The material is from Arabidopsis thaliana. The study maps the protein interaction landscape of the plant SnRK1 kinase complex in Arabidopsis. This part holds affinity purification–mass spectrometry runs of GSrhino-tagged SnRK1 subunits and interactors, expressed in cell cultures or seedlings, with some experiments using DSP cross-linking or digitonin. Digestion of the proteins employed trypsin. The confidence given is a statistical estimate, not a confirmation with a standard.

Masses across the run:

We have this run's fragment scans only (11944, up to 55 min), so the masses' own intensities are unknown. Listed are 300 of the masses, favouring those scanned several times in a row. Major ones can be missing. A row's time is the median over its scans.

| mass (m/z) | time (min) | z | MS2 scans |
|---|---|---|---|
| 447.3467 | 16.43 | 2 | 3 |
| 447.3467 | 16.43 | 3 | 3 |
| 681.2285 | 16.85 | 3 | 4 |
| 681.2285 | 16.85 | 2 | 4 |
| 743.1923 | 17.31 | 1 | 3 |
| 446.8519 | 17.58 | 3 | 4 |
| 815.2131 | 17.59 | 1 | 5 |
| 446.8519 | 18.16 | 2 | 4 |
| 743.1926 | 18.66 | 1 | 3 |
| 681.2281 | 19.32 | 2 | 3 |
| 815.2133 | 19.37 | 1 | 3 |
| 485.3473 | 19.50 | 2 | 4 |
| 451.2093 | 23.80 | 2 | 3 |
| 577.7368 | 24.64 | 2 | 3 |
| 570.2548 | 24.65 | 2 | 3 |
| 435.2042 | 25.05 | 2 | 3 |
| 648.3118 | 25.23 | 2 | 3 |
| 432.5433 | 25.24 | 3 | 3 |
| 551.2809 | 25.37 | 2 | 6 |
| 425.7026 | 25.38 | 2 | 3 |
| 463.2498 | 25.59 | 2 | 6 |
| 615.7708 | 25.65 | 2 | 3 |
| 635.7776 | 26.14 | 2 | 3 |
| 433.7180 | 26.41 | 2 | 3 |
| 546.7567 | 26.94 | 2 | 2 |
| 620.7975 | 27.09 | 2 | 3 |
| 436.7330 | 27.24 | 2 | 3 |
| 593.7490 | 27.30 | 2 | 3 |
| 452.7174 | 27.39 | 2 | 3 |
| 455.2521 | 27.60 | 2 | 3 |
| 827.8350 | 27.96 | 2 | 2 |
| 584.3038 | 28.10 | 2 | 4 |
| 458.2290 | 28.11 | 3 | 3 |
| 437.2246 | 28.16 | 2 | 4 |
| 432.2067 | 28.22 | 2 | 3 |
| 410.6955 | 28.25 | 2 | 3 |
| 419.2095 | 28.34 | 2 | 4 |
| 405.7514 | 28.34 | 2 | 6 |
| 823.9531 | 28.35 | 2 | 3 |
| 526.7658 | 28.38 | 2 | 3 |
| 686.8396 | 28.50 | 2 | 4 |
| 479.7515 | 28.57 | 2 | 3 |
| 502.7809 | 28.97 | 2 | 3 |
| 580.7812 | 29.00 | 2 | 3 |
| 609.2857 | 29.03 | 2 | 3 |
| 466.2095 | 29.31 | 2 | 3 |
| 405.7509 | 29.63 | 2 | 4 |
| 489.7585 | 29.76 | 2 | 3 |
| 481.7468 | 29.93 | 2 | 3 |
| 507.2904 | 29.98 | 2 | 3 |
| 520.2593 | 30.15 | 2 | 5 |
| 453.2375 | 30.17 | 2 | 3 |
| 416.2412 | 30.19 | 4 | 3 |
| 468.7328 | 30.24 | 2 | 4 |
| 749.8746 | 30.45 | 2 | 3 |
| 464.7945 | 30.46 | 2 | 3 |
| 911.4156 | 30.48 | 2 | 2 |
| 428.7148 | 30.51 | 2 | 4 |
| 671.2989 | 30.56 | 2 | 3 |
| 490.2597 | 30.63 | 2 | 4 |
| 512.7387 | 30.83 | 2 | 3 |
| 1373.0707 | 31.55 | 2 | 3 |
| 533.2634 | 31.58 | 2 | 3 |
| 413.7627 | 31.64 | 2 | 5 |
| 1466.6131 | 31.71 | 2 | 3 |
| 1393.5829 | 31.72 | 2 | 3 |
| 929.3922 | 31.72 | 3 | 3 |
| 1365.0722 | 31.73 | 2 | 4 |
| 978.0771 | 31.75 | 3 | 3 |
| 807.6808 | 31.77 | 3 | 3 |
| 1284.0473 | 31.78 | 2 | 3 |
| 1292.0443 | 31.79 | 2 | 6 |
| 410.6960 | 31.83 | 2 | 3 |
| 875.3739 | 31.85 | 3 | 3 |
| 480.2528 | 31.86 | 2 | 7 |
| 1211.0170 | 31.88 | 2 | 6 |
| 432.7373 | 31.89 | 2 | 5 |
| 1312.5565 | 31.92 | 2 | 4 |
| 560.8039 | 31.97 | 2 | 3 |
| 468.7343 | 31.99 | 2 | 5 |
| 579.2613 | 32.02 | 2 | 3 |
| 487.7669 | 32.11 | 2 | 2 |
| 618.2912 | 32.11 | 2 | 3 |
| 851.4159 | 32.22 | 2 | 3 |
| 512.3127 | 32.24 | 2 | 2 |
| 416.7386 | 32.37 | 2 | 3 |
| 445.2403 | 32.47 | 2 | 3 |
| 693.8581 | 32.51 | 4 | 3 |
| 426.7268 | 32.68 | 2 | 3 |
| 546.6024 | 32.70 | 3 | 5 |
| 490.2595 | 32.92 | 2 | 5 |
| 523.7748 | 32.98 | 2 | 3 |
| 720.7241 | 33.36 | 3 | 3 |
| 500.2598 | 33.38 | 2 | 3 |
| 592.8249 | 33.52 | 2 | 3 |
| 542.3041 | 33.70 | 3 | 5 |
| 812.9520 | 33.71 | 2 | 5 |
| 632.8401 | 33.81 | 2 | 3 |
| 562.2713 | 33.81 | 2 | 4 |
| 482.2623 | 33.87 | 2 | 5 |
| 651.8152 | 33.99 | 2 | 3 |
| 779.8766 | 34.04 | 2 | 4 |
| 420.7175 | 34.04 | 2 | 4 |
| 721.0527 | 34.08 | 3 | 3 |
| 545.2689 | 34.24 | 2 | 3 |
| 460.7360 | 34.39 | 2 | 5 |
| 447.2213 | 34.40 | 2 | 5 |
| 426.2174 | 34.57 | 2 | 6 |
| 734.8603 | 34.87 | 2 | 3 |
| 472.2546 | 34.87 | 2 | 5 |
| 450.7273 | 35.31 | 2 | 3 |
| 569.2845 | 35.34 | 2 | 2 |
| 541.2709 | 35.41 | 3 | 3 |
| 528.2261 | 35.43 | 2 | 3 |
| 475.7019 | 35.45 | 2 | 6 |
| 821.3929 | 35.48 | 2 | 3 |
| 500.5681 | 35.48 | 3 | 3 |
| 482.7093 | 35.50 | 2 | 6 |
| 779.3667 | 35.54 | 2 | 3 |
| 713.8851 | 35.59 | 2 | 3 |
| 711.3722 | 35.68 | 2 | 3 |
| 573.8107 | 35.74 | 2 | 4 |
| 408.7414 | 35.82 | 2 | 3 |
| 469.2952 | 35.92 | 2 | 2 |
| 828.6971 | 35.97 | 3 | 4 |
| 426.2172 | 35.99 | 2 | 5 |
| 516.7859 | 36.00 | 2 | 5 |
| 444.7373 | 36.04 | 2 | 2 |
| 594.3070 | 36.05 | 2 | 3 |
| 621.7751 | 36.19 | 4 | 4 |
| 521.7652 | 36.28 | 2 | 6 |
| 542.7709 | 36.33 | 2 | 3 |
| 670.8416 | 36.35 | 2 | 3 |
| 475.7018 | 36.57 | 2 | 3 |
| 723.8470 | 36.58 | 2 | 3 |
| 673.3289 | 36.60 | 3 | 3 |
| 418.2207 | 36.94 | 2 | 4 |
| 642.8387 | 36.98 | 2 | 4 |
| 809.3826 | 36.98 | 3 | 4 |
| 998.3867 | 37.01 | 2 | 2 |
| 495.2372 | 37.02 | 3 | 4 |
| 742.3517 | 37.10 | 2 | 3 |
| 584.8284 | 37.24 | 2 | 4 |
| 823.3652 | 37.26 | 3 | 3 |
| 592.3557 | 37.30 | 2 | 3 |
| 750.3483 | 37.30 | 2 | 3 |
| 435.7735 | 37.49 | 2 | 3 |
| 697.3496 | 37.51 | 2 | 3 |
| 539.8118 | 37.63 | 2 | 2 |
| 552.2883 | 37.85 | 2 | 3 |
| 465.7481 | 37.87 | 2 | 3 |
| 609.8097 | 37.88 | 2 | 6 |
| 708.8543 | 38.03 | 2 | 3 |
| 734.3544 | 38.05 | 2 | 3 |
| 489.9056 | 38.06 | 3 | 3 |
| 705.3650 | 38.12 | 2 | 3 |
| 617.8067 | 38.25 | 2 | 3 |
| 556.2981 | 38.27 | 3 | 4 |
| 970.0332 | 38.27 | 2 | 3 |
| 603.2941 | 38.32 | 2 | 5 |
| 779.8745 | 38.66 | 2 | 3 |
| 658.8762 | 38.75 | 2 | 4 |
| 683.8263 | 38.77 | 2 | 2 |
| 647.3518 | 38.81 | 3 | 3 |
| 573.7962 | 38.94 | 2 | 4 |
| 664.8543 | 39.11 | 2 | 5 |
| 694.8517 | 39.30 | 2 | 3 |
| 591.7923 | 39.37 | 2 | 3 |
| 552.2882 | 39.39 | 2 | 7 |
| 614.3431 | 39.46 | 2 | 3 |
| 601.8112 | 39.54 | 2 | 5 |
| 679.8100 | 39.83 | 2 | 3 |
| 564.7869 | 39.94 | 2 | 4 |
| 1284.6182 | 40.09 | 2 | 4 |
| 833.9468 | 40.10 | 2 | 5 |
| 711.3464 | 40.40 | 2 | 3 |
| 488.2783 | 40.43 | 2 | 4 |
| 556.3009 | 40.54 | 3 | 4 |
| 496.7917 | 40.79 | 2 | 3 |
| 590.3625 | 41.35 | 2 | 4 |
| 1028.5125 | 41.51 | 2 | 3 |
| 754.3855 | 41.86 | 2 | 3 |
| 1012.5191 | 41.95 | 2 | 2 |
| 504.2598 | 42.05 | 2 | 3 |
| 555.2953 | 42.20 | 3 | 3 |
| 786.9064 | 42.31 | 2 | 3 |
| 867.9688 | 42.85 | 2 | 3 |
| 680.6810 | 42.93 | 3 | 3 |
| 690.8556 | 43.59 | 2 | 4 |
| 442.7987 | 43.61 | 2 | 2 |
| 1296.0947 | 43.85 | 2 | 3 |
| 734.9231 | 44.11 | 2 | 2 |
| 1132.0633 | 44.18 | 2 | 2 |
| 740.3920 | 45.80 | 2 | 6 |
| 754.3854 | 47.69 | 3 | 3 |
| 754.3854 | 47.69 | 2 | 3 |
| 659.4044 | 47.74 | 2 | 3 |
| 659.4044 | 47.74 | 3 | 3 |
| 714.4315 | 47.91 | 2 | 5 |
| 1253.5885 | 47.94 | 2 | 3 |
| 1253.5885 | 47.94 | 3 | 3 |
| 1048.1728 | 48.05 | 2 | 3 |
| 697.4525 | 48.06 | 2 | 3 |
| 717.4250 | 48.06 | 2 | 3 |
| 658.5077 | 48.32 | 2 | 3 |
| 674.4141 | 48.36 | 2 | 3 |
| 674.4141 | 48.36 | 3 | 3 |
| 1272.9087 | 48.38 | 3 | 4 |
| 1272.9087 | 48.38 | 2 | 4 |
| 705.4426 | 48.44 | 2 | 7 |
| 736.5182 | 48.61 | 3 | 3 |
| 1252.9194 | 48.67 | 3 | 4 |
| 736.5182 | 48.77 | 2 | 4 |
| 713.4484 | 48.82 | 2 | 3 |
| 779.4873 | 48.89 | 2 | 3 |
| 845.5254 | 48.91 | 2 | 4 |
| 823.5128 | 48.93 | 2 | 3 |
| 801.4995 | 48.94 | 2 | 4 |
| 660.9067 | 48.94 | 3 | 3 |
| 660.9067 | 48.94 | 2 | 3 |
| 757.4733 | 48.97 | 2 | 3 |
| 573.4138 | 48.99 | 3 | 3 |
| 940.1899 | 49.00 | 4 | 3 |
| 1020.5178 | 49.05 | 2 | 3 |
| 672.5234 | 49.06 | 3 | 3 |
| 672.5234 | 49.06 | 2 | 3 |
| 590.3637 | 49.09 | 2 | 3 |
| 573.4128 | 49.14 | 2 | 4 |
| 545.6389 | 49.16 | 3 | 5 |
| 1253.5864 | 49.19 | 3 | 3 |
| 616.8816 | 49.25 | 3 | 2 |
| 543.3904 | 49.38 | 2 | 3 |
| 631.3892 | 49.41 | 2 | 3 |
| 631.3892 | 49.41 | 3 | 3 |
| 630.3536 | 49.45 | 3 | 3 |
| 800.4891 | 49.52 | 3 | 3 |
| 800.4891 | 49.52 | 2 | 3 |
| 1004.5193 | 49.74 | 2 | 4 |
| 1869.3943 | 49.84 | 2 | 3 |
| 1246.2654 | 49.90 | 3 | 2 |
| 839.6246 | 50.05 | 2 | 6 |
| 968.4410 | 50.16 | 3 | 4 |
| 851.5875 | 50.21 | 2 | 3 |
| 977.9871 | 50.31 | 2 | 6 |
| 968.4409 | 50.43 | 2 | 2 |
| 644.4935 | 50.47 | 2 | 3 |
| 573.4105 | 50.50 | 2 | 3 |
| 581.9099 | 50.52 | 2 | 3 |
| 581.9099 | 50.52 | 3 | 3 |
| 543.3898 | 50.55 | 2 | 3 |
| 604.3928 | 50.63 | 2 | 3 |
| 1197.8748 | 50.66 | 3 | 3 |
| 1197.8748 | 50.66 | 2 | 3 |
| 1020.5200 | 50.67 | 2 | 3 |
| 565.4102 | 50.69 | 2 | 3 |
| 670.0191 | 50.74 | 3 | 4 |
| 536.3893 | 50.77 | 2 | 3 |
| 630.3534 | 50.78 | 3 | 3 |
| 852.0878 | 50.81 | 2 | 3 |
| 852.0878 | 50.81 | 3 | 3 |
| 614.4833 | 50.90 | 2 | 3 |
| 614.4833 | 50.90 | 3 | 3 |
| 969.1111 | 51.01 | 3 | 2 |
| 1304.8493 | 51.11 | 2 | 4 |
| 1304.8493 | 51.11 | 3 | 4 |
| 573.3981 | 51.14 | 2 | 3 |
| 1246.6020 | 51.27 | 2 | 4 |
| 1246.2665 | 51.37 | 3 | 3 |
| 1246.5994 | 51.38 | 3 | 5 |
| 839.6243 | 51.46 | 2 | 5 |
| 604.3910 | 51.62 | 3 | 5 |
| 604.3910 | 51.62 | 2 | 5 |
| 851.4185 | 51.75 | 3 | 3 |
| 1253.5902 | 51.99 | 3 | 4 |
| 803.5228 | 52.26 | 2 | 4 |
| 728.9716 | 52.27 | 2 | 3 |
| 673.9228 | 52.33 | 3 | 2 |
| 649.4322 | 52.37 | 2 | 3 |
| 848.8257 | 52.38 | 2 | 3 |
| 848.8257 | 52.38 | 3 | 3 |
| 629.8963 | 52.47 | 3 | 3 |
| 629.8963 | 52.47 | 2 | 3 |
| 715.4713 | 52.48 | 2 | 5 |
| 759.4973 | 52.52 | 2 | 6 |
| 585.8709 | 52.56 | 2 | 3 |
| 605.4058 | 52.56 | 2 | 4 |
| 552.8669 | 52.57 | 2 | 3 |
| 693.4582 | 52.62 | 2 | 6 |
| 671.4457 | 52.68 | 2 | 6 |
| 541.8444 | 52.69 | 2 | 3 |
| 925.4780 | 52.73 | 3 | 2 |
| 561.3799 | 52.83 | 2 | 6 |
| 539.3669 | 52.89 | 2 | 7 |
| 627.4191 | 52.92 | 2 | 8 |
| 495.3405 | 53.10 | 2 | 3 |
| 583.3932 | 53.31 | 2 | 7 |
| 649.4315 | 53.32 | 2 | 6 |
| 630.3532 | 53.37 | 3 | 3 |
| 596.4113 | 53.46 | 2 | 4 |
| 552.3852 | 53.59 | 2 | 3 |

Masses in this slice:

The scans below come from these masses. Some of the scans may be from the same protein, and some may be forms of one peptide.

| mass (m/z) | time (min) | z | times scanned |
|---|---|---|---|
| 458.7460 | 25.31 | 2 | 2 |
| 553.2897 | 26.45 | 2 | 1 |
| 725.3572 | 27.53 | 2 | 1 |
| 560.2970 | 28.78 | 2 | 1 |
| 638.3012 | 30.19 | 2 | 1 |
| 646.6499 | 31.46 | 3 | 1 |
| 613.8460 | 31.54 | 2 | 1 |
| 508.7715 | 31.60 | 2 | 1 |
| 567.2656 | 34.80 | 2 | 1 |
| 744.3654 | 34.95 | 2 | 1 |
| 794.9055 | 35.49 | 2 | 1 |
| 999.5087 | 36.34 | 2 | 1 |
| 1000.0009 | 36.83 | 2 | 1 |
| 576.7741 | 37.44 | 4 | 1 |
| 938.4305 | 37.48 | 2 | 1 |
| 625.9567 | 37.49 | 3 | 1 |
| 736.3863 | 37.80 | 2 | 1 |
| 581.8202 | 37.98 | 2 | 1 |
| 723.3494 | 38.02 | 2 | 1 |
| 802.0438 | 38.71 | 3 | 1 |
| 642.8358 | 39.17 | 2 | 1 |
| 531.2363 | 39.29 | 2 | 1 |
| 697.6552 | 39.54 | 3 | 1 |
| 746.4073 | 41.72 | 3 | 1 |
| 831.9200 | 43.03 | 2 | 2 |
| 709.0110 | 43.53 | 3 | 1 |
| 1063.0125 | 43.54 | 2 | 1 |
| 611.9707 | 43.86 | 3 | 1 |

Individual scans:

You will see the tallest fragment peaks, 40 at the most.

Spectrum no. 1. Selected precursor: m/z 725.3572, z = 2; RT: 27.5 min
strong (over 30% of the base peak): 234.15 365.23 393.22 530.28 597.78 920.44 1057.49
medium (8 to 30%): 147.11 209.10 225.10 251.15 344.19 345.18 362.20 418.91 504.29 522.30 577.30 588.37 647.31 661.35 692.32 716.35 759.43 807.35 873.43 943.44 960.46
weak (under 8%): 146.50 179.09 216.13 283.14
Potential peptides:
1. VGVHHLDDSQQSK | 0.99
Source protein: Protein RAE1 (RAE1, Q38942)
Fragment matches: y1 at 147.11 | y2 at 234.15 | y3 at 362.20 | y5 at 577.30 | y6 at 692.32 | y7 at 807.35 | y8 at 920.44 | y9 at 1057.49 | y10++ at 597.78 | y11++ at 647.31 | b4 at 393.22 | b5 at 530.28 | b8 at 873.43 | b9 at 960.46 | y2-H2O at 216.13 | y3-H2O at 344.19 | y3-NH3 at 345.18 | a4 at 365.23 | precursor-H2O++ at 716.35 | int HL at 251.15

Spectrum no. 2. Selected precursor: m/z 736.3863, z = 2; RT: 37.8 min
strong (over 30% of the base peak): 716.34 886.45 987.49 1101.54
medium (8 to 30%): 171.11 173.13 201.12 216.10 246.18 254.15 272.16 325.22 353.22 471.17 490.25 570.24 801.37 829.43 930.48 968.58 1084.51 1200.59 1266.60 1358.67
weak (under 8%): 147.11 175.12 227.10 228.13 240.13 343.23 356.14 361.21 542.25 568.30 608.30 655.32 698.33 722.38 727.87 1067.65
Potential peptides:
1. IGTVNTGLPEEDVK | 0.99
Source protein: RING-type E3 ubiquitin transferase (Q9MAI1)
Fragment matches: y1 at 147.11 | y2 at 246.18 | y3 at 361.21 | y4 at 490.25 | y6 at 716.34 | y7 at 829.43 | y8 at 886.45 | y9 at 987.49 | y10 at 1101.54 | y13 at 1358.67 | b2 at 171.11 | b3 at 272.16 | y6-H2O at 698.33 | y10-NH3 at 1084.51 | b3-H2O at 254.15 | b4-H2O at 353.22 | b6-H2O at 568.30 | precursor-NH3++ at 727.87 | int TV-CO at 173.13 | int TV at 201.12 | int NT at 216.10 | int PE at 227.10 | int PEE at 356.14 | int PEED at 471.17 | int PEEDV at 570.24

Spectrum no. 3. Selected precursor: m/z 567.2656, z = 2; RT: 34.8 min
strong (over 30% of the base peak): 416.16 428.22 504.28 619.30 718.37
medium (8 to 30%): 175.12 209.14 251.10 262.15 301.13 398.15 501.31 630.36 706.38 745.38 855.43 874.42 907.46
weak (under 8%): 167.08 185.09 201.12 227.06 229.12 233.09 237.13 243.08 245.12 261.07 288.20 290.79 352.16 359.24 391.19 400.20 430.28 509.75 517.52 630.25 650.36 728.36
Potential peptides:
1. DYHVDLESR | 0.99
Source protein: U1-type domain-containing protein (At3g05760, A0A384LKV1)
Fragment matches: y1 at 175.12 | y2 at 262.15 | y3 at 391.19 | y4 at 504.28 | y5 at 619.30 | y6 at 718.37 | y7 at 855.43 | y7++ at 428.22 | y8++ at 509.75 | b3 at 416.16 | b5 at 630.25 | y2-NH3 at 245.12 | b3-H2O at 398.15 | a2 at 251.10 | int DL-CO at 201.12 | int HV-CO at 209.14 | int DL at 229.12 | int HV at 237.13 | int YH at 301.13 | int HVD at 352.16 | int YHV at 400.20

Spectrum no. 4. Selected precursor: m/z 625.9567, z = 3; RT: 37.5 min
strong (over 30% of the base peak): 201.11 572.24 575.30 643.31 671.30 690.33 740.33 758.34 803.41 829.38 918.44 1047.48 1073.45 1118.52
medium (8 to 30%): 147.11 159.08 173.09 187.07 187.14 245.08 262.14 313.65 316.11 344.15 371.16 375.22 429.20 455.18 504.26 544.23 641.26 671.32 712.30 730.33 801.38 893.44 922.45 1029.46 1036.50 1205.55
Potential peptides:
1. GRDENVSAEDLDAELDK | 0.99
Source protein: THO complex subunit 4B (ALY2, Q8L719)
Fragment matches: y1 at 147.11 | y2 at 262.14 | y3 at 375.22 | y4 at 504.26 | y5 at 575.30 | y6 at 690.33 | y7 at 803.41 | y8 at 918.44 | y9 at 1047.48 | y10 at 1118.52 | y11 at 1205.55 | b5 at 572.24 | b6 at 671.32 | b7 at 758.34 | b8 at 829.38 | b10 at 1073.45 | b7-H2O at 740.33 | b7-NH3++ at 371.16 | a6 at 643.31 | a8 at 801.38 | int SA at 159.08 | int DA at 187.07 | int DE at 245.08 | int AED at 316.11 | int DLD at 344.15 | int AEDL at 429.20

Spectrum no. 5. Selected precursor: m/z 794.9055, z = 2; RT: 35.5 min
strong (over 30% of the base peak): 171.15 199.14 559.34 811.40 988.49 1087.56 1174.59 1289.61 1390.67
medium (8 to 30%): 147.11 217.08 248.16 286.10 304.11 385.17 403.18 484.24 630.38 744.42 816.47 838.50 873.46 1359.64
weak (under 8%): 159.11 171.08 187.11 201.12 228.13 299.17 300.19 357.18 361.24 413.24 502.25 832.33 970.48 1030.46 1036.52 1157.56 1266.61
Potential peptides:
1. VVTDSVDENAPTITK | 0.99
Source protein: U4/U6.U5 small nuclear ribonucleoprotein 27kDa protein domain-containing protein (AN1_LOCUS26025, A0A654GCW7)
Fragment matches: y1 at 147.11 | y2 at 248.16 | y3 at 361.24 | y5 at 559.34 | y6 at 630.38 | y7 at 744.42 | y8 at 873.46 | y9 at 988.49 | y10 at 1087.56 | y11 at 1174.59 | y12 at 1289.61 | y13 at 1390.67 | b2 at 199.14 | b3 at 300.19 | b5 at 502.25 | b10 at 1030.46 | y9-H2O at 970.48 | y11-NH3 at 1157.56 | b5-H2O at 484.24 | a2 at 171.15 | int SV at 187.11 | int VT at 201.12 | int TD at 217.08 | int TDS-H2O at 286.10 | int TDS at 304.11 | int VTDS at 403.18 | int PTIT at 413.24

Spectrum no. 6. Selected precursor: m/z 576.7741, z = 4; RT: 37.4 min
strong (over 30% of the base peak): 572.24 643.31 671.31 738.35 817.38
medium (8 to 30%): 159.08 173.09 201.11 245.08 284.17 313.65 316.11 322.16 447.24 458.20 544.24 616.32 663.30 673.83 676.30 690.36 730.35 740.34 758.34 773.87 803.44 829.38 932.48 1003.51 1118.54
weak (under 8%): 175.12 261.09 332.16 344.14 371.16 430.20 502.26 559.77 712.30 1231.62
Compared with scan 4, the neutral mass is about 428.22 Da heavier. The peaks in common include that scan's b5, b6, b7 and b8. Moved by the same mass: that scan's y2 to 690.36 (y5 here), y3 to 803.44 (y6 here), y4 to 932.48 (y7 here), y5 to 1003.51 (y8 here), y6 to 1118.54 (y9 here).
Potential peptides:
1. GRDENVSAEDLDAELDKYHK | 0.99
Source protein: THO complex subunit 4B (ALY2, Q8L719)
Fragment matches: y2 at 284.17 | y3 at 447.24 | y5 at 690.36 | y6 at 803.44 | y7 at 932.48 | y8 at 1003.51 | y8++ at 502.26 | y9 at 1118.54 | y9++ at 559.77 | y10 at 1231.62 | y10++ at 616.32 | y11++ at 673.83 | y12++ at 738.35 | y13++ at 773.87 | y14++ at 817.38 | b4 at 458.20 | b5 at 572.24 | b6 at 671.31 | b7 at 758.34 | b8 at 829.38 | y3-NH3 at 430.20 | b7-H2O at 740.34 | b7-NH3++ at 371.16 | a5 at 544.24 | a6 at 643.31 | a7 at 730.35 | int SA at 159.08 | int DE at 245.08 | int AED at 316.11 | int DLD at 344.14

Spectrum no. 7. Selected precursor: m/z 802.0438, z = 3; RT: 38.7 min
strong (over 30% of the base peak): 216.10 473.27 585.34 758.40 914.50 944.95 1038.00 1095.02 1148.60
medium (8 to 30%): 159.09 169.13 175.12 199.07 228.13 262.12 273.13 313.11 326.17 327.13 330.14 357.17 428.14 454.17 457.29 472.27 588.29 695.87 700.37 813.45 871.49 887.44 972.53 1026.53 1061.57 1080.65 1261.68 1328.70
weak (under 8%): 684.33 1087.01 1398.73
Potential peptides:
1. TNNWDNSSSHISFTIDQPGKR | 0.99
Source protein: Transcription factor bHLH129 (BHLH129, Q9ZW81)
Fragment matches: y1 at 175.12 | y4 at 457.29 | y5 at 585.34 | y6 at 700.37 | y7 at 813.45 | y8 at 914.50 | y9 at 1061.57 | y10 at 1148.60 | y11 at 1261.68 | y12 at 1398.73 | y16++ at 887.44 | y17++ at 944.95 | y18++ at 1038.00 | y19++ at 1095.02 | b2 at 216.10 | b3 at 330.14 | b2-NH3 at 199.07 | b3-NH3 at 313.11 | int IDQ at 357.17 | Imm-W at 159.09

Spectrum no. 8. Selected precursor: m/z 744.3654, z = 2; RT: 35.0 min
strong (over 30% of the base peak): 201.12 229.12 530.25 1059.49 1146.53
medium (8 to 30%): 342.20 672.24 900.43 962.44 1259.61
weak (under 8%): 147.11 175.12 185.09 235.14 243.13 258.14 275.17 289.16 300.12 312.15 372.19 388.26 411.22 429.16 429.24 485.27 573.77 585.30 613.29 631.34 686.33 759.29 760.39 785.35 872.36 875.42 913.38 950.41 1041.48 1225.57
Potential peptides:
1. VELSPSDENEIQK | 0.99
Source protein: Transcription or splicing factor-like protein (Q9LHC3)
Fragment matches: y1 at 147.11 | y2 at 275.17 | y3 at 388.26 | y5 at 631.34 | y6 at 760.39 | y7 at 875.42 | y8 at 962.44 | y9 at 1059.49 | y9++ at 530.25 | y10 at 1146.53 | y10++ at 573.77 | y11 at 1259.61 | b2 at 229.12 | b3 at 342.20 | b4 at 429.24 | y2-NH3 at 258.14 | y6-NH3++ at 372.19 | y9-H2O at 1041.48 | y12-NH3++ at 686.33 | b4-H2O at 411.22 | a2 at 201.12 | int SP at 185.09 | int PSD at 300.12 | int PSDE at 429.16

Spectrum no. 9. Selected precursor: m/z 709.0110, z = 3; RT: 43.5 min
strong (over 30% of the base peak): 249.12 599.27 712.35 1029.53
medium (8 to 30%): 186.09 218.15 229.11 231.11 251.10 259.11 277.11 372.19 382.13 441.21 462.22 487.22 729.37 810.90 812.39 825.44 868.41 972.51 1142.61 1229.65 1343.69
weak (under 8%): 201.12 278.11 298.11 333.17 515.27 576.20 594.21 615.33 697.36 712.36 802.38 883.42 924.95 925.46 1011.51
Potential peptides:
1. EFLDYNNSIGFIIHEDAK | 0.99
Source protein: Eukaryotic translation initiation factor 4E-1 (EIF4E1, O23252)
Fragment matches: y2 at 218.15 | y3 at 333.17 | y4 at 462.22 | y5 at 599.27 | y6 at 712.36 | y7 at 825.44 | y8 at 972.51 | y9 at 1029.53 | y9++ at 515.27 | y10 at 1142.61 | y11 at 1229.65 | y11++ at 615.33 | y12 at 1343.69 | y13++ at 729.37 | y14++ at 810.90 | y15++ at 868.41 | y16++ at 924.95 | b2 at 277.11 | y2-NH3 at 201.12 | y9-H2O at 1011.51 | y14-NH3++ at 802.38 | b2-H2O at 259.11 | b3-H2O at 372.19 | b4-H2O at 487.22 | a2 at 249.12 | int YN at 278.11 | int HED at 382.13 | y16++ iso1 at 925.46

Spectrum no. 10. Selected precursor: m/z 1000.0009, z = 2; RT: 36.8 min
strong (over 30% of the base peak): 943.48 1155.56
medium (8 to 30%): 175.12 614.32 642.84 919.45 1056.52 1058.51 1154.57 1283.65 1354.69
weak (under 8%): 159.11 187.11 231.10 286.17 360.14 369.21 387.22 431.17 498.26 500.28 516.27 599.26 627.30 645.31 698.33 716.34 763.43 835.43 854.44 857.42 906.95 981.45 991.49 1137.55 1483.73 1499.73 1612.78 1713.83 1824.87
Potential peptides:
1. SVVTEEAKPN[Deamidated]SIENPIDR | 0.99
Source protein: Eukaryotic translation initiation factor 4E-1 (EIF4E1, O23252)
Fragment matches: y1 at 175.12 | y4 at 500.28 | y5 at 614.32 | y8 at 943.48 | y9 at 1058.51 | y10 at 1155.56 | y11 at 1283.65 | y12 at 1354.69 | y13 at 1483.73 | y14 at 1612.78 | y15 at 1713.83 | y15++ at 857.42 | y16++ at 906.95 | b2 at 187.11 | b3 at 286.17 | b4 at 387.22 | b5 at 516.27 | b6 at 645.31 | b7 at 716.34 | b10 at 1056.52 | b14 at 1499.73 | b17 at 1824.87 | y10-H2O at 1137.55 | b4-H2O at 369.21 | b5-H2O at 498.26 | b6-H2O at 627.30 | b7-H2O at 698.33 | a2 at 159.11 | precursor-NH3++ at 991.49 | int TE at 231.10 | int TEE at 360.14 | int TEEA at 431.17

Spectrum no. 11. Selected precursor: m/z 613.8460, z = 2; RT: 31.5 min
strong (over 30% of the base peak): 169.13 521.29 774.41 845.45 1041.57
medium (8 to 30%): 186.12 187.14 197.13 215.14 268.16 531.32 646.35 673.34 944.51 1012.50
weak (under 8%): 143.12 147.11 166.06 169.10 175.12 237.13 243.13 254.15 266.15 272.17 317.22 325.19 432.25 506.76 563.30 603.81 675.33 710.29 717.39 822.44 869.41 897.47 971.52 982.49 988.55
Potential peptides:
1. GKPVAGADVSGIR | 0.99
Source protein: U4/U6.U5 small nuclear ribonucleoprotein 27kDa protein domain-containing protein (AN1_LOCUS26025, A0A654GCW7)
Fragment matches: y1 at 175.12 | y5 at 531.32 | y6 at 646.35 | y7 at 717.39 | y8 at 774.41 | y9 at 845.45 | y10 at 944.51 | y11 at 1041.57 | y11++ at 521.29 | b2 at 186.12 | b2-NH3 at 169.10 | b3-NH3 at 266.15 | int PV-CO at 169.13 | int PV at 197.13 | int PVA at 268.16 | int PVAG at 325.19

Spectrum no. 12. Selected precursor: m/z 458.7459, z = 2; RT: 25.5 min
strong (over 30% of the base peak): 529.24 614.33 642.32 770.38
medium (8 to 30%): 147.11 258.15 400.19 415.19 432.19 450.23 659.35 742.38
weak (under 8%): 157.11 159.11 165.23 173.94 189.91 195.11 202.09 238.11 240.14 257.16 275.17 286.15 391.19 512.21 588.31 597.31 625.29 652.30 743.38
Potential peptides:
1. REENLQK | 0.98
Source protein: DExH-box ATP-dependent RNA helicase DExH12 (BRR2A, Q9SYP1) (or a close relative)
Fragment matches: y1 at 147.11 | y2 at 275.17 | b2 at 286.15 | b3 at 415.19 | b4 at 529.24 | b5 at 642.32 | b6 at 770.38 | y2-H2O at 257.16 | y2-NH3 at 258.15 | b4-NH3 at 512.21 | a5 at 614.33 | a6 at 742.38 | precursor-NH3++ at 450.23

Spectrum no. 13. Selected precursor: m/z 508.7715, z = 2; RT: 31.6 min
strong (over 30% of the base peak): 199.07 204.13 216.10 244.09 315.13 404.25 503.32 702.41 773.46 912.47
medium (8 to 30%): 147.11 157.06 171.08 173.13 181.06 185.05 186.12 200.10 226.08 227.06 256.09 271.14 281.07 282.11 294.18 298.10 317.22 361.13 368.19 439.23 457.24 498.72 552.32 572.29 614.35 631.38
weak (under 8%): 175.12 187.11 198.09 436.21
Potential peptides:
1. NEAAQVSIGK | 0.99
Source protein: Eukaryotic translation initiation factor 4E-1 (EIF4E1, O23252)
Fragment matches: y1 at 147.11 | y2 at 204.13 | y3 at 317.22 | y4 at 404.25 | y5 at 503.32 | y6 at 631.38 | y7 at 702.41 | y8 at 773.46 | b2 at 244.09 | b3 at 315.13 | y2-H2O at 186.12 | y2-NH3 at 187.11 | y6-NH3 at 614.35 | b2-H2O at 226.08 | b2-NH3 at 227.06 | b3-NH3 at 298.10 | a2 at 216.10 | int AQ at 200.10 | int AAQ at 271.14

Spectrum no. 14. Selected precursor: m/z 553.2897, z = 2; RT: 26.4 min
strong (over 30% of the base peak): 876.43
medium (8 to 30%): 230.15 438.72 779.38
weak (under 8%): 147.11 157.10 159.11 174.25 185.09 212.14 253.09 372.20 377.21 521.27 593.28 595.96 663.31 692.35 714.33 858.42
Potential peptides:
1. TKPSVSETEK | 0.99
Source protein: Peroxisomal ATPase PEX1 (PEX1, Q9FNP1)
Fragment matches: y1 at 147.11 | y3 at 377.21 | y5 at 593.28 | y6 at 692.35 | y7 at 779.38 | y8 at 876.43 | y8++ at 438.72 | b2 at 230.15 | y8-H2O at 858.42 | b2-H2O at 212.14 | int PS-CO at 157.10 | int PS at 185.09

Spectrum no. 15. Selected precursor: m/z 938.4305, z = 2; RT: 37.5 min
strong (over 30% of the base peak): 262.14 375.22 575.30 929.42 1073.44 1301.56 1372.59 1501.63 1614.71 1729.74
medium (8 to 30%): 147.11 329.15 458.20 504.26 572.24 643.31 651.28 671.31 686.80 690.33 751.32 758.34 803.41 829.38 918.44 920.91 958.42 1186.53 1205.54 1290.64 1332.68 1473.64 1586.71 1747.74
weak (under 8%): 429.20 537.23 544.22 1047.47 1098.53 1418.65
The same neutral mass as scan 4, in a different charge state and at about the same time. Recurring here: scan 4's y2, y3, y4, y5, y6, y7, y8 and y11.
Potential peptides:
1. GRDENVSAEDLDAELDK | 0.99
Source protein: THO complex subunit 4B (ALY2, Q8L719)
Fragment matches: y1 at 147.11 | y2 at 262.14 | y3 at 375.22 | y4 at 504.26 | y5 at 575.30 | y6 at 690.33 | y7 at 803.41 | y8 at 918.44 | y11 at 1205.54 | y13 at 1418.65 | b3 at 329.15 | b4 at 458.20 | b5 at 572.24 | b6 at 671.31 | b7 at 758.34 | b8 at 829.38 | b9 at 958.42 | b10 at 1073.44 | b10++ at 537.23 | b11 at 1186.53 | b12 at 1301.56 | b12++ at 651.28 | b13 at 1372.59 | b13++ at 686.80 | b14 at 1501.63 | b14++ at 751.32 | b15 at 1614.71 | b16 at 1729.74 | a6 at 643.31 | a14 at 1473.64 | a15 at 1586.71 | precursor-H2O++ at 929.42 | int AEDL at 429.20

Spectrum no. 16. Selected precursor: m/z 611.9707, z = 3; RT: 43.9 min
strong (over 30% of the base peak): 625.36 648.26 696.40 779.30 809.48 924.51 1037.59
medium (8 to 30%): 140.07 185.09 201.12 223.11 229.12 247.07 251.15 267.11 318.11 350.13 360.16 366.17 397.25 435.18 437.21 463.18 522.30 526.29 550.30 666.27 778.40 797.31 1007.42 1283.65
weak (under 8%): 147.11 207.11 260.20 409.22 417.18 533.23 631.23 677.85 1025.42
Potential peptides:
1. QTSYADMLDLAVEHIK | 0.99
Source protein: Transcription factor bHLH129 (BHLH129, Q9ZW81)
Fragment matches: y1 at 147.11 | y2 at 260.20 | y3 at 397.25 | y4 at 526.29 | y5 at 625.36 | y6 at 696.40 | y7 at 809.48 | y8 at 924.51 | y9 at 1037.59 | y11 at 1283.65 | y12++ at 677.85 | b6 at 666.27 | b7 at 797.31 | b9 at 1025.42 | b4-NH3 at 463.18 | b5-H2O at 533.23 | b6-H2O at 648.26 | b7-H2O at 779.30 | int LD-CO at 201.12 | int LD at 229.12 | int DM at 247.07 | int HI at 251.15 | int EH at 267.11 | int ADM at 318.11 | int YAD at 350.13 | int DML at 360.16 | int VEH at 366.17 | int AVEH at 437.21

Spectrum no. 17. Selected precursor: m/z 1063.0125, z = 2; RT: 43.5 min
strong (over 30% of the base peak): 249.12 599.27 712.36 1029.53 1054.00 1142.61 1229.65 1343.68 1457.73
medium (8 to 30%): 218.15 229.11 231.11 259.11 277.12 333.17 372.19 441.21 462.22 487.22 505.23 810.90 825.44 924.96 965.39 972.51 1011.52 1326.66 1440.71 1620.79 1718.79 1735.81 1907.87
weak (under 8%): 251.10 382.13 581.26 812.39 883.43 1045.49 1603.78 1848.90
Same neutral mass as scan 9, at another charge and at about the same time. The peaks in common include scan 9's y7, y8, y9, y10, y11, y12, y14++ and y16++.
Potential peptides:
1. EFLDYNNSIGFIIHEDAK | 0.99
Source protein: Eukaryotic translation initiation factor 4E-1 (EIF4E1, O23252)
Fragment matches: y2 at 218.15 | y3 at 333.17 | y4 at 462.22 | y5 at 599.27 | y6 at 712.36 | y7 at 825.44 | y8 at 972.51 | y9 at 1029.53 | y10 at 1142.61 | y11 at 1229.65 | y12 at 1343.68 | y13 at 1457.73 | y14 at 1620.79 | y14++ at 810.90 | y15 at 1735.81 | y16 at 1848.90 | y16++ at 924.96 | b2 at 277.12 | b4 at 505.23 | b16 at 1907.87 | y5-H2O at 581.26 | y9-H2O at 1011.52 | y12-NH3 at 1326.66 | y13-NH3 at 1440.71 | y14-NH3 at 1603.78 | y15-NH3 at 1718.79 | b2-H2O at 259.11 | b3-H2O at 372.19 | b4-H2O at 487.22 | b8-H2O at 965.39 | a2 at 249.12 | precursor-H2O++ at 1054.00 | int LD at 229.11 | int HED at 382.13

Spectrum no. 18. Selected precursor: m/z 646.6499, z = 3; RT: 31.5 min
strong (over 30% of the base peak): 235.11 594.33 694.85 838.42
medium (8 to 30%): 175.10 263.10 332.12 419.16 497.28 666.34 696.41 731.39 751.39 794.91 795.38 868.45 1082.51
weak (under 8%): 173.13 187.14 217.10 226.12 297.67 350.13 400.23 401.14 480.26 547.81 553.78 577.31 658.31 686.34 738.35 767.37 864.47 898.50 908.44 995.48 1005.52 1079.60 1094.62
Potential peptides:
1. DFSSLGPQTHHHPPPQR | 0.99
Source protein: Transcription factor bHLH129 (BHLH129, Q9ZW81)
Fragment matches: y3 at 400.23 | y4 at 497.28 | y5 at 594.33 | y5++ at 297.67 | y6 at 731.39 | y7 at 868.45 | y9++ at 553.78 | y11++ at 666.34 | y12++ at 694.85 | y13++ at 751.39 | y14++ at 794.91 | y15++ at 838.42 | b2 at 263.10 | b3 at 350.13 | y4-NH3 at 480.26 | y5-NH3 at 577.31 | y12-NH3++ at 686.34 | b3-H2O at 332.12 | b4-H2O at 419.16 | a2 at 235.11 | int PQ at 226.12

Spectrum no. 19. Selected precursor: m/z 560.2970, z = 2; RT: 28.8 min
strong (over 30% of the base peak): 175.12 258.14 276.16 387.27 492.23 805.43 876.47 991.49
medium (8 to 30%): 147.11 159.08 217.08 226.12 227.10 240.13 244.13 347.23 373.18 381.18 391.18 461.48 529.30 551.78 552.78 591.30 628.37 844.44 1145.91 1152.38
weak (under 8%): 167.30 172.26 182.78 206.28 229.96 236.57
Potential peptides:
1. KDATIVTDEK | 0.99
Source protein: Ubiquitin-activating enzyme E1 2 (UBA2, P92974)
Fragment matches: y1 at 147.11 | y2 at 276.16 | y3 at 391.18 | y4 at 492.23 | y5 at 591.30 | y7 at 805.43 | y8 at 876.47 | y9 at 991.49 | b2 at 244.13 | b5 at 529.30 | b6 at 628.37 | b8 at 844.44 | y2-H2O at 258.14 | y3-H2O at 373.18 | b2-H2O at 226.12 | b2-NH3 at 227.10 | precursor-NH3++ at 551.78 | int TD at 217.08

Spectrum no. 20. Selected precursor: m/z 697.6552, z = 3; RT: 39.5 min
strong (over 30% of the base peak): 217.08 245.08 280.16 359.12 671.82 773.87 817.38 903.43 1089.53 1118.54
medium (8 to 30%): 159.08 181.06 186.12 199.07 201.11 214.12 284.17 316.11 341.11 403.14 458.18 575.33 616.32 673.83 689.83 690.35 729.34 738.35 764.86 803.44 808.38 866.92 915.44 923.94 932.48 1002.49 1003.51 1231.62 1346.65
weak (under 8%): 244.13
Against scan 6, this peptide measures about 213.12 Da lighter. Shared peaks include that scan's y8, y9, y10, y10++, y11++, y12++, y13++ and y14++. Moved by the same mass: scan 6's b4 to 245.08 (b2 here), b5 to 359.12 (b3 here), b6 to 458.18 (b4 here).
Potential peptides:
1. DENVSAEDLDAELDKYHK | 0.99
Source protein: THO complex subunit 4B (ALY2, Q8L719)
Fragment matches: y2 at 284.17 | y4 at 575.33 | y5 at 690.35 | y6 at 803.44 | y7 at 932.48 | y8 at 1003.51 | y9 at 1118.54 | y10 at 1231.62 | y10++ at 616.32 | y11 at 1346.65 | y11++ at 673.83 | y12++ at 738.35 | y13++ at 773.87 | y14++ at 817.38 | y15++ at 866.92 | y16++ at 923.94 | b2 at 245.08 | b3 at 359.12 | b4 at 458.18 | y12-H2O++ at 729.34 | y13-H2O++ at 764.86 | y14-H2O++ at 808.38 | b3-H2O at 341.11 | a2 at 217.08 | int SA at 159.08 | int NV-CO at 186.12 | int NV at 214.12 | int AED at 316.11 | int SAED at 403.14

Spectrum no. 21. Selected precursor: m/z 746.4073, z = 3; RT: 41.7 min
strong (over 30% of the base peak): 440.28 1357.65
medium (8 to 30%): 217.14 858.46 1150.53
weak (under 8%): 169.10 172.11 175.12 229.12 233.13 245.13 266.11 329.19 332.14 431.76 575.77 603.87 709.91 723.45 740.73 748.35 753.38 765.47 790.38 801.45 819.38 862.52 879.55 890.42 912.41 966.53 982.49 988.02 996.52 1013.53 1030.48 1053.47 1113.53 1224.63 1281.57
Potential peptides: no confident match

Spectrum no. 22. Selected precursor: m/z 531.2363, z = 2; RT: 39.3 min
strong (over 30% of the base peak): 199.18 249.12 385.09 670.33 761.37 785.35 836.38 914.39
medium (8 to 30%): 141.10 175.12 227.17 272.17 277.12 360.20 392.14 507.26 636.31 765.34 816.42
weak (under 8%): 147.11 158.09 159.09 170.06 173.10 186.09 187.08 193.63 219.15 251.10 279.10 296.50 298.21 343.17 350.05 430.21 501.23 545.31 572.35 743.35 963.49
Potential peptides:
1. FEDYFANR | 0.99
Source protein: Ubiquitin-activating enzyme E1 2 (UBA2, P92974)
Fragment matches: y1 at 175.12 | y3 at 360.20 | y4 at 507.26 | y5 at 670.33 | y6 at 785.35 | y7 at 914.39 | b2 at 277.12 | b3 at 392.14 | y1-NH3 at 158.09 | y3-NH3 at 343.17 | a2 at 249.12 | int DY-CO at 251.10 | int DY at 279.10

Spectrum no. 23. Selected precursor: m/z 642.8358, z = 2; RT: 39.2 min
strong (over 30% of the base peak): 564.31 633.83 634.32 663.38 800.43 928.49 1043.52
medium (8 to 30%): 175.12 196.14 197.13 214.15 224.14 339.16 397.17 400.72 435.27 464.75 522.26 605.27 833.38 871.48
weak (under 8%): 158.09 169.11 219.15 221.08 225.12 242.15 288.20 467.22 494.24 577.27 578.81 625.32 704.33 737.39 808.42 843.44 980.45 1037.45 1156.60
Potential peptides:
1. QLDGAHVEFLR | 0.99
Source protein: Phospho-2-dehydro-3-deoxyheptonate aldolase 1, chloroplastic (DHS1, P29976) (or a close relative)
Fragment matches: y1 at 175.12 | y2 at 288.20 | y3 at 435.27 | y4 at 564.31 | y5 at 663.38 | y6 at 800.43 | y6++ at 400.72 | y7 at 871.48 | y8 at 928.49 | y8++ at 464.75 | y9 at 1043.52 | y9++ at 522.26 | y10 at 1156.60 | y10++ at 578.81 | b2 at 242.15 | y1-NH3 at 158.09 | b2-H2O at 224.14 | b2-NH3 at 225.12 | b3-H2O at 339.16 | b4-NH3 at 397.17 | b5-H2O at 467.22 | b6-NH3 at 605.27 | b7-NH3 at 704.33 | b8-NH3 at 833.38 | a2 at 214.15 | precursor-H2O++ at 633.83 | precursor-NH3++ at 634.32

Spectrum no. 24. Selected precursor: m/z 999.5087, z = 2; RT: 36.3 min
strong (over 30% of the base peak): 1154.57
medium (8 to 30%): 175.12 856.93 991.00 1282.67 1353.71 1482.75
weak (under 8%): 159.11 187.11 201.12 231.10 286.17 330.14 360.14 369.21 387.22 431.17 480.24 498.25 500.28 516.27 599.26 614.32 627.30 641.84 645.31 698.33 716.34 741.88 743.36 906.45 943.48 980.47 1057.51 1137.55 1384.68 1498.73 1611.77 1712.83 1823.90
Against scan 10, this peptide measures about 0.98 Da lighter. Recurring here: scan 10's b4, b5, b6, b7, y1, y4, y5 and y8. Moved by the same mass: that scan's b14 to 1498.73, b17 to 1823.90, y9 to 1057.51, y10 to 1154.57, y11 to 1282.67.
Potential peptides:
1. SVVTEEAKPNSIENPIDR | 0.99
Source protein: Eukaryotic translation initiation factor 4E-1 (EIF4E1, O23252)
Fragment matches: y1 at 175.12 | y4 at 500.28 | y5 at 614.32 | y6 at 743.36 | y8 at 943.48 | y9 at 1057.51 | y10 at 1154.57 | y11 at 1282.67 | y11++ at 641.84 | y12 at 1353.71 | y13 at 1482.75 | y13++ at 741.88 | y15 at 1712.83 | y15++ at 856.93 | y16++ at 906.45 | b2 at 187.11 | b3 at 286.17 | b4 at 387.22 | b5 at 516.27 | b6 at 645.31 | b7 at 716.34 | b13 at 1384.68 | b14 at 1498.73 | b17 at 1823.90 | y10-NH3 at 1137.55 | b4-H2O at 369.21 | b5-H2O at 498.25 | b6-H2O at 627.30 | b7-H2O at 698.33 | a2 at 159.11 | precursor-NH3++ at 991.00 | int VT at 201.12 | int TE at 231.10 | int TEE at 360.14 | int TEEA at 431.17

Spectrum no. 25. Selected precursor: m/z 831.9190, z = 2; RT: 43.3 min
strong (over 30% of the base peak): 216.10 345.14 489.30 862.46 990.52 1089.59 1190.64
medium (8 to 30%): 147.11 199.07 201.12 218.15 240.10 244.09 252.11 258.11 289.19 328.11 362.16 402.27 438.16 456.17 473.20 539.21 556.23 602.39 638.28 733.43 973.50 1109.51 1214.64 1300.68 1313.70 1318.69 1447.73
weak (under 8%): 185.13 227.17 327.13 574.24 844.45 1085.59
Potential peptides:
1. TNEQTVQEMLSLAAK | 0.99
Source protein: 26S proteasome non-ATPase regulatory subunit 14 homolog (RPN11, Q9LT08)
Fragment matches: y1 at 147.11 | y2 at 218.15 | y3 at 289.19 | y4 at 402.27 | y5 at 489.30 | y6 at 602.39 | y7 at 733.43 | y8 at 862.46 | y9 at 990.52 | y10 at 1089.59 | y11 at 1190.64 | y12 at 1318.69 | y13 at 1447.73 | b2 at 216.10 | b3 at 345.14 | b4 at 473.20 | b5 at 574.24 | y2-NH3 at 201.12 | y8-H2O at 844.45 | y9-NH3 at 973.50 | y12-H2O at 1300.68 | b2-NH3 at 199.07 | b3-H2O at 327.13 | b3-NH3 at 328.11 | b4-NH3 at 456.17 | b5-H2O at 556.23 | int LA at 185.13 | int EQ-H2O at 240.10 | int NE at 244.09 | int EQ at 258.11

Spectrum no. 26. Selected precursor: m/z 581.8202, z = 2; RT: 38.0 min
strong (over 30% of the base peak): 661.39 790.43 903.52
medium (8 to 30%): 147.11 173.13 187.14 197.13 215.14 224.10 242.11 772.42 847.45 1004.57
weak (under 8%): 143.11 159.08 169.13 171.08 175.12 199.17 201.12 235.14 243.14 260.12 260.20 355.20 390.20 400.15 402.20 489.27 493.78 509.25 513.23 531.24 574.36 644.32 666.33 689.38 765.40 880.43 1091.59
Potential peptides:
1. ASTLESSNLLK | 0.99
Source protein: Uncharacterized protein (At3g45630, A0A654FD35)
Fragment matches: y1 at 147.11 | y2 at 260.20 | y5 at 574.36 | y6 at 661.39 | y7 at 790.43 | y8 at 903.52 | y9 at 1004.57 | y10 at 1091.59 | b2 at 159.08 | b3 at 260.12 | y7-H2O at 772.42 | y9-H2O++ at 493.78 | b3-H2O at 242.11 | b4-H2O at 355.20 | int TL-CO at 187.14 | int TL-H2O at 197.13 | int TL at 215.14 | int SSNL at 402.20

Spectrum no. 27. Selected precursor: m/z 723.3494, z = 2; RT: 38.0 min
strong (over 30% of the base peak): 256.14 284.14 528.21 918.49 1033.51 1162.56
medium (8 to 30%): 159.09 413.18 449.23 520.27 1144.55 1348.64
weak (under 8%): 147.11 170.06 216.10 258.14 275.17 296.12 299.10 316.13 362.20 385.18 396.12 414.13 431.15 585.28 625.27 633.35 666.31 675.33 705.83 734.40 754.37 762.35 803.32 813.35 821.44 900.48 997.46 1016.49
Potential peptides:
1. PWEDPSTLASSQK | 0.99
Source protein: hypothetical protein (At3g52220, A0A384L4L6)
Fragment matches: y1 at 147.11 | y2 at 275.17 | y3 at 362.20 | y4 at 449.23 | y5 at 520.27 | y6 at 633.35 | y7 at 734.40 | y8 at 821.44 | y9 at 918.49 | y10 at 1033.51 | y11 at 1162.56 | y12 at 1348.64 | b2 at 284.14 | b3 at 413.18 | b4 at 528.21 | b7 at 813.35 | b9 at 997.46 | y2-NH3 at 258.14 | y9-H2O at 900.48 | y10-NH3 at 1016.49 | y11-H2O at 1144.55 | y12-NH3++ at 666.31 | a2 at 256.14 | a3 at 385.18 | int WE at 316.13 | int WED at 431.15 | Imm-W at 159.09

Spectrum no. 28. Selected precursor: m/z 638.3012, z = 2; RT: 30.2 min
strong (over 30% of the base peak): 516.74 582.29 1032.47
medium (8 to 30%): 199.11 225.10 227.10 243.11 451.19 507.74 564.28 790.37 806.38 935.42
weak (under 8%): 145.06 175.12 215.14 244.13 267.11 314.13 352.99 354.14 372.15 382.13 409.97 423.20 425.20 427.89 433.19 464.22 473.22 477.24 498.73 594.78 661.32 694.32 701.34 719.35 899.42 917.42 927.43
Potential peptides:
1. SGVPESHPLEHS | 0.99
Source protein: Eukaryotic translation initiation factor 4E-1 (EIF4E1, O23252)
Fragment matches: y2 at 243.11 | y3 at 372.15 | y5 at 582.29 | y6 at 719.35 | y7 at 806.38 | y8 at 935.42 | y9 at 1032.47 | y9++ at 516.74 | y11++ at 594.78 | b2 at 145.06 | b3 at 244.13 | b7 at 694.32 | y2-H2O at 225.10 | y3-H2O at 354.14 | y5-H2O at 564.28 | y6-H2O at 701.34 | y8-H2O at 917.42 | y9-H2O++ at 507.74 | int PE-CO at 199.11 | int PE at 227.10 | int EH at 267.11 | int PES at 314.13 | int PESH at 451.19 | int HPLE at 477.24

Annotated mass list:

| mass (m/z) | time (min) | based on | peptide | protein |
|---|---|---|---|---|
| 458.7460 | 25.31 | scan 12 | REENLQK | BRR2A (or a close relative) |
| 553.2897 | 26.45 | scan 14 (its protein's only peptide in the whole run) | TKPSVSETEK | PEX1 (rests on one peptide) |
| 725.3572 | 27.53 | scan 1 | VGVHHLDDSQQSK | RAE1 |
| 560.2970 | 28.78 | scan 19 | KDATIVTDEK | UBA2 |
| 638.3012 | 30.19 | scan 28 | SGVPESHPLEHS | EIF4E1 |
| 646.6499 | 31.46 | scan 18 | DFSSLGPQTHHHPPPQR | BHLH129 |
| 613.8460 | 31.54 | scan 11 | GKPVAGADVSGIR | U4/U6.U5 small nuclear ribonucleoprotein 27kDa protein domain-containing protein (A0A654GCW7) |
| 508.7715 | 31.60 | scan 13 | NEAAQVSIGK | EIF4E1 |
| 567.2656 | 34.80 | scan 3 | DYHVDLESR | U1-type domain-containing protein (A0A384LKV1) |
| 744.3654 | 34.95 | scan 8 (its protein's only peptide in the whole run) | VELSPSDENEIQK | Transcription or splicing factor-like protein (Q9LHC3) (rests on one peptide) |
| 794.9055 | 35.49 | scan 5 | VVTDSVDENAPTITK | U4/U6.U5 small nuclear ribonucleoprotein 27kDa protein domain-containing protein (A0A654GCW7) |
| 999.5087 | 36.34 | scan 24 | SVVTEEAKPNSIENPIDR | EIF4E1 |
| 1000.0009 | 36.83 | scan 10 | SVVTEEAKPN[Deamidated]SIENPIDR | EIF4E1 |
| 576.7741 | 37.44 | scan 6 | GRDENVSAEDLDAELDKYHK | ALY2 |
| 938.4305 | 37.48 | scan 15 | GRDENVSAEDLDAELDK | ALY2 |
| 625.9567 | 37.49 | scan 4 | GRDENVSAEDLDAELDK | ALY2 |
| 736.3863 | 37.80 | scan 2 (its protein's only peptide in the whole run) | IGTVNTGLPEEDVK | RING-type E3 ubiquitin transferase (Q9MAI1) (rests on one peptide) |
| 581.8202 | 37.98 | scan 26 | ASTLESSNLLK | Uncharacterized protein (A0A654FD35) |
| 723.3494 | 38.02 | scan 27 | PWEDPSTLASSQK | hypothetical protein (A0A384L4L6) |
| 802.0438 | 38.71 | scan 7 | TNNWDNSSSHISFTIDQPGKR | BHLH129 |
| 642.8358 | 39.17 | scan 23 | QLDGAHVEFLR | DHS1 (or a close relative) |
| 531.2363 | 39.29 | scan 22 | FEDYFANR | UBA2 |
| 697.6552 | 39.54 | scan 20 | DENVSAEDLDAELDKYHK | ALY2 |
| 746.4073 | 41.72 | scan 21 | unknown | - |
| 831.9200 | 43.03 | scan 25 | TNEQTVQEMLSLAAK | RPN11 |
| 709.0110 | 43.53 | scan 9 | EFLDYNNSIGFIIHEDAK | EIF4E1 |
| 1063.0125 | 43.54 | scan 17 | EFLDYNNSIGFIIHEDAK | EIF4E1 |
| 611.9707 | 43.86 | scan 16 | QTSYADMLDLAVEHIK | BHLH129 |

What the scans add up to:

- Scans 4, 6, 15 and 20: 3 peptides of THO complex subunit 4B (ALY2, Q8L719). These scans cover residues 267-286 of its 292 residues.
- Scans 5 and 11: 2 peptides of U4/U6.U5 small nuclear ribonucleoprotein 27kDa protein domain-containing protein (AN1_LOCUS26025, A0A654GCW7). These scans cover residues 123-137 and 180-192 of its 219 residues.
- Scans 7, 16 and 18: 3 peptides of Transcription factor bHLH129 (BHLH129, Q9ZW81). These scans cover residues 32-48, 173-193 and 272-287 of its 297 residues.
- Scans 9, 10, 13, 17, 24 and 28: 4 peptides of Eukaryotic translation initiation factor 4E-1 (EIF4E1, O23252). These scans cover residues 9-26, 54-65, 193-202 and 206-223 of its 235 residues.
- Scans 19 and 22: 2 peptides of Ubiquitin-activating enzyme E1 2 (UBA2, P92974). These scans cover residues 736-743 and 828-837 of its 1077 residues.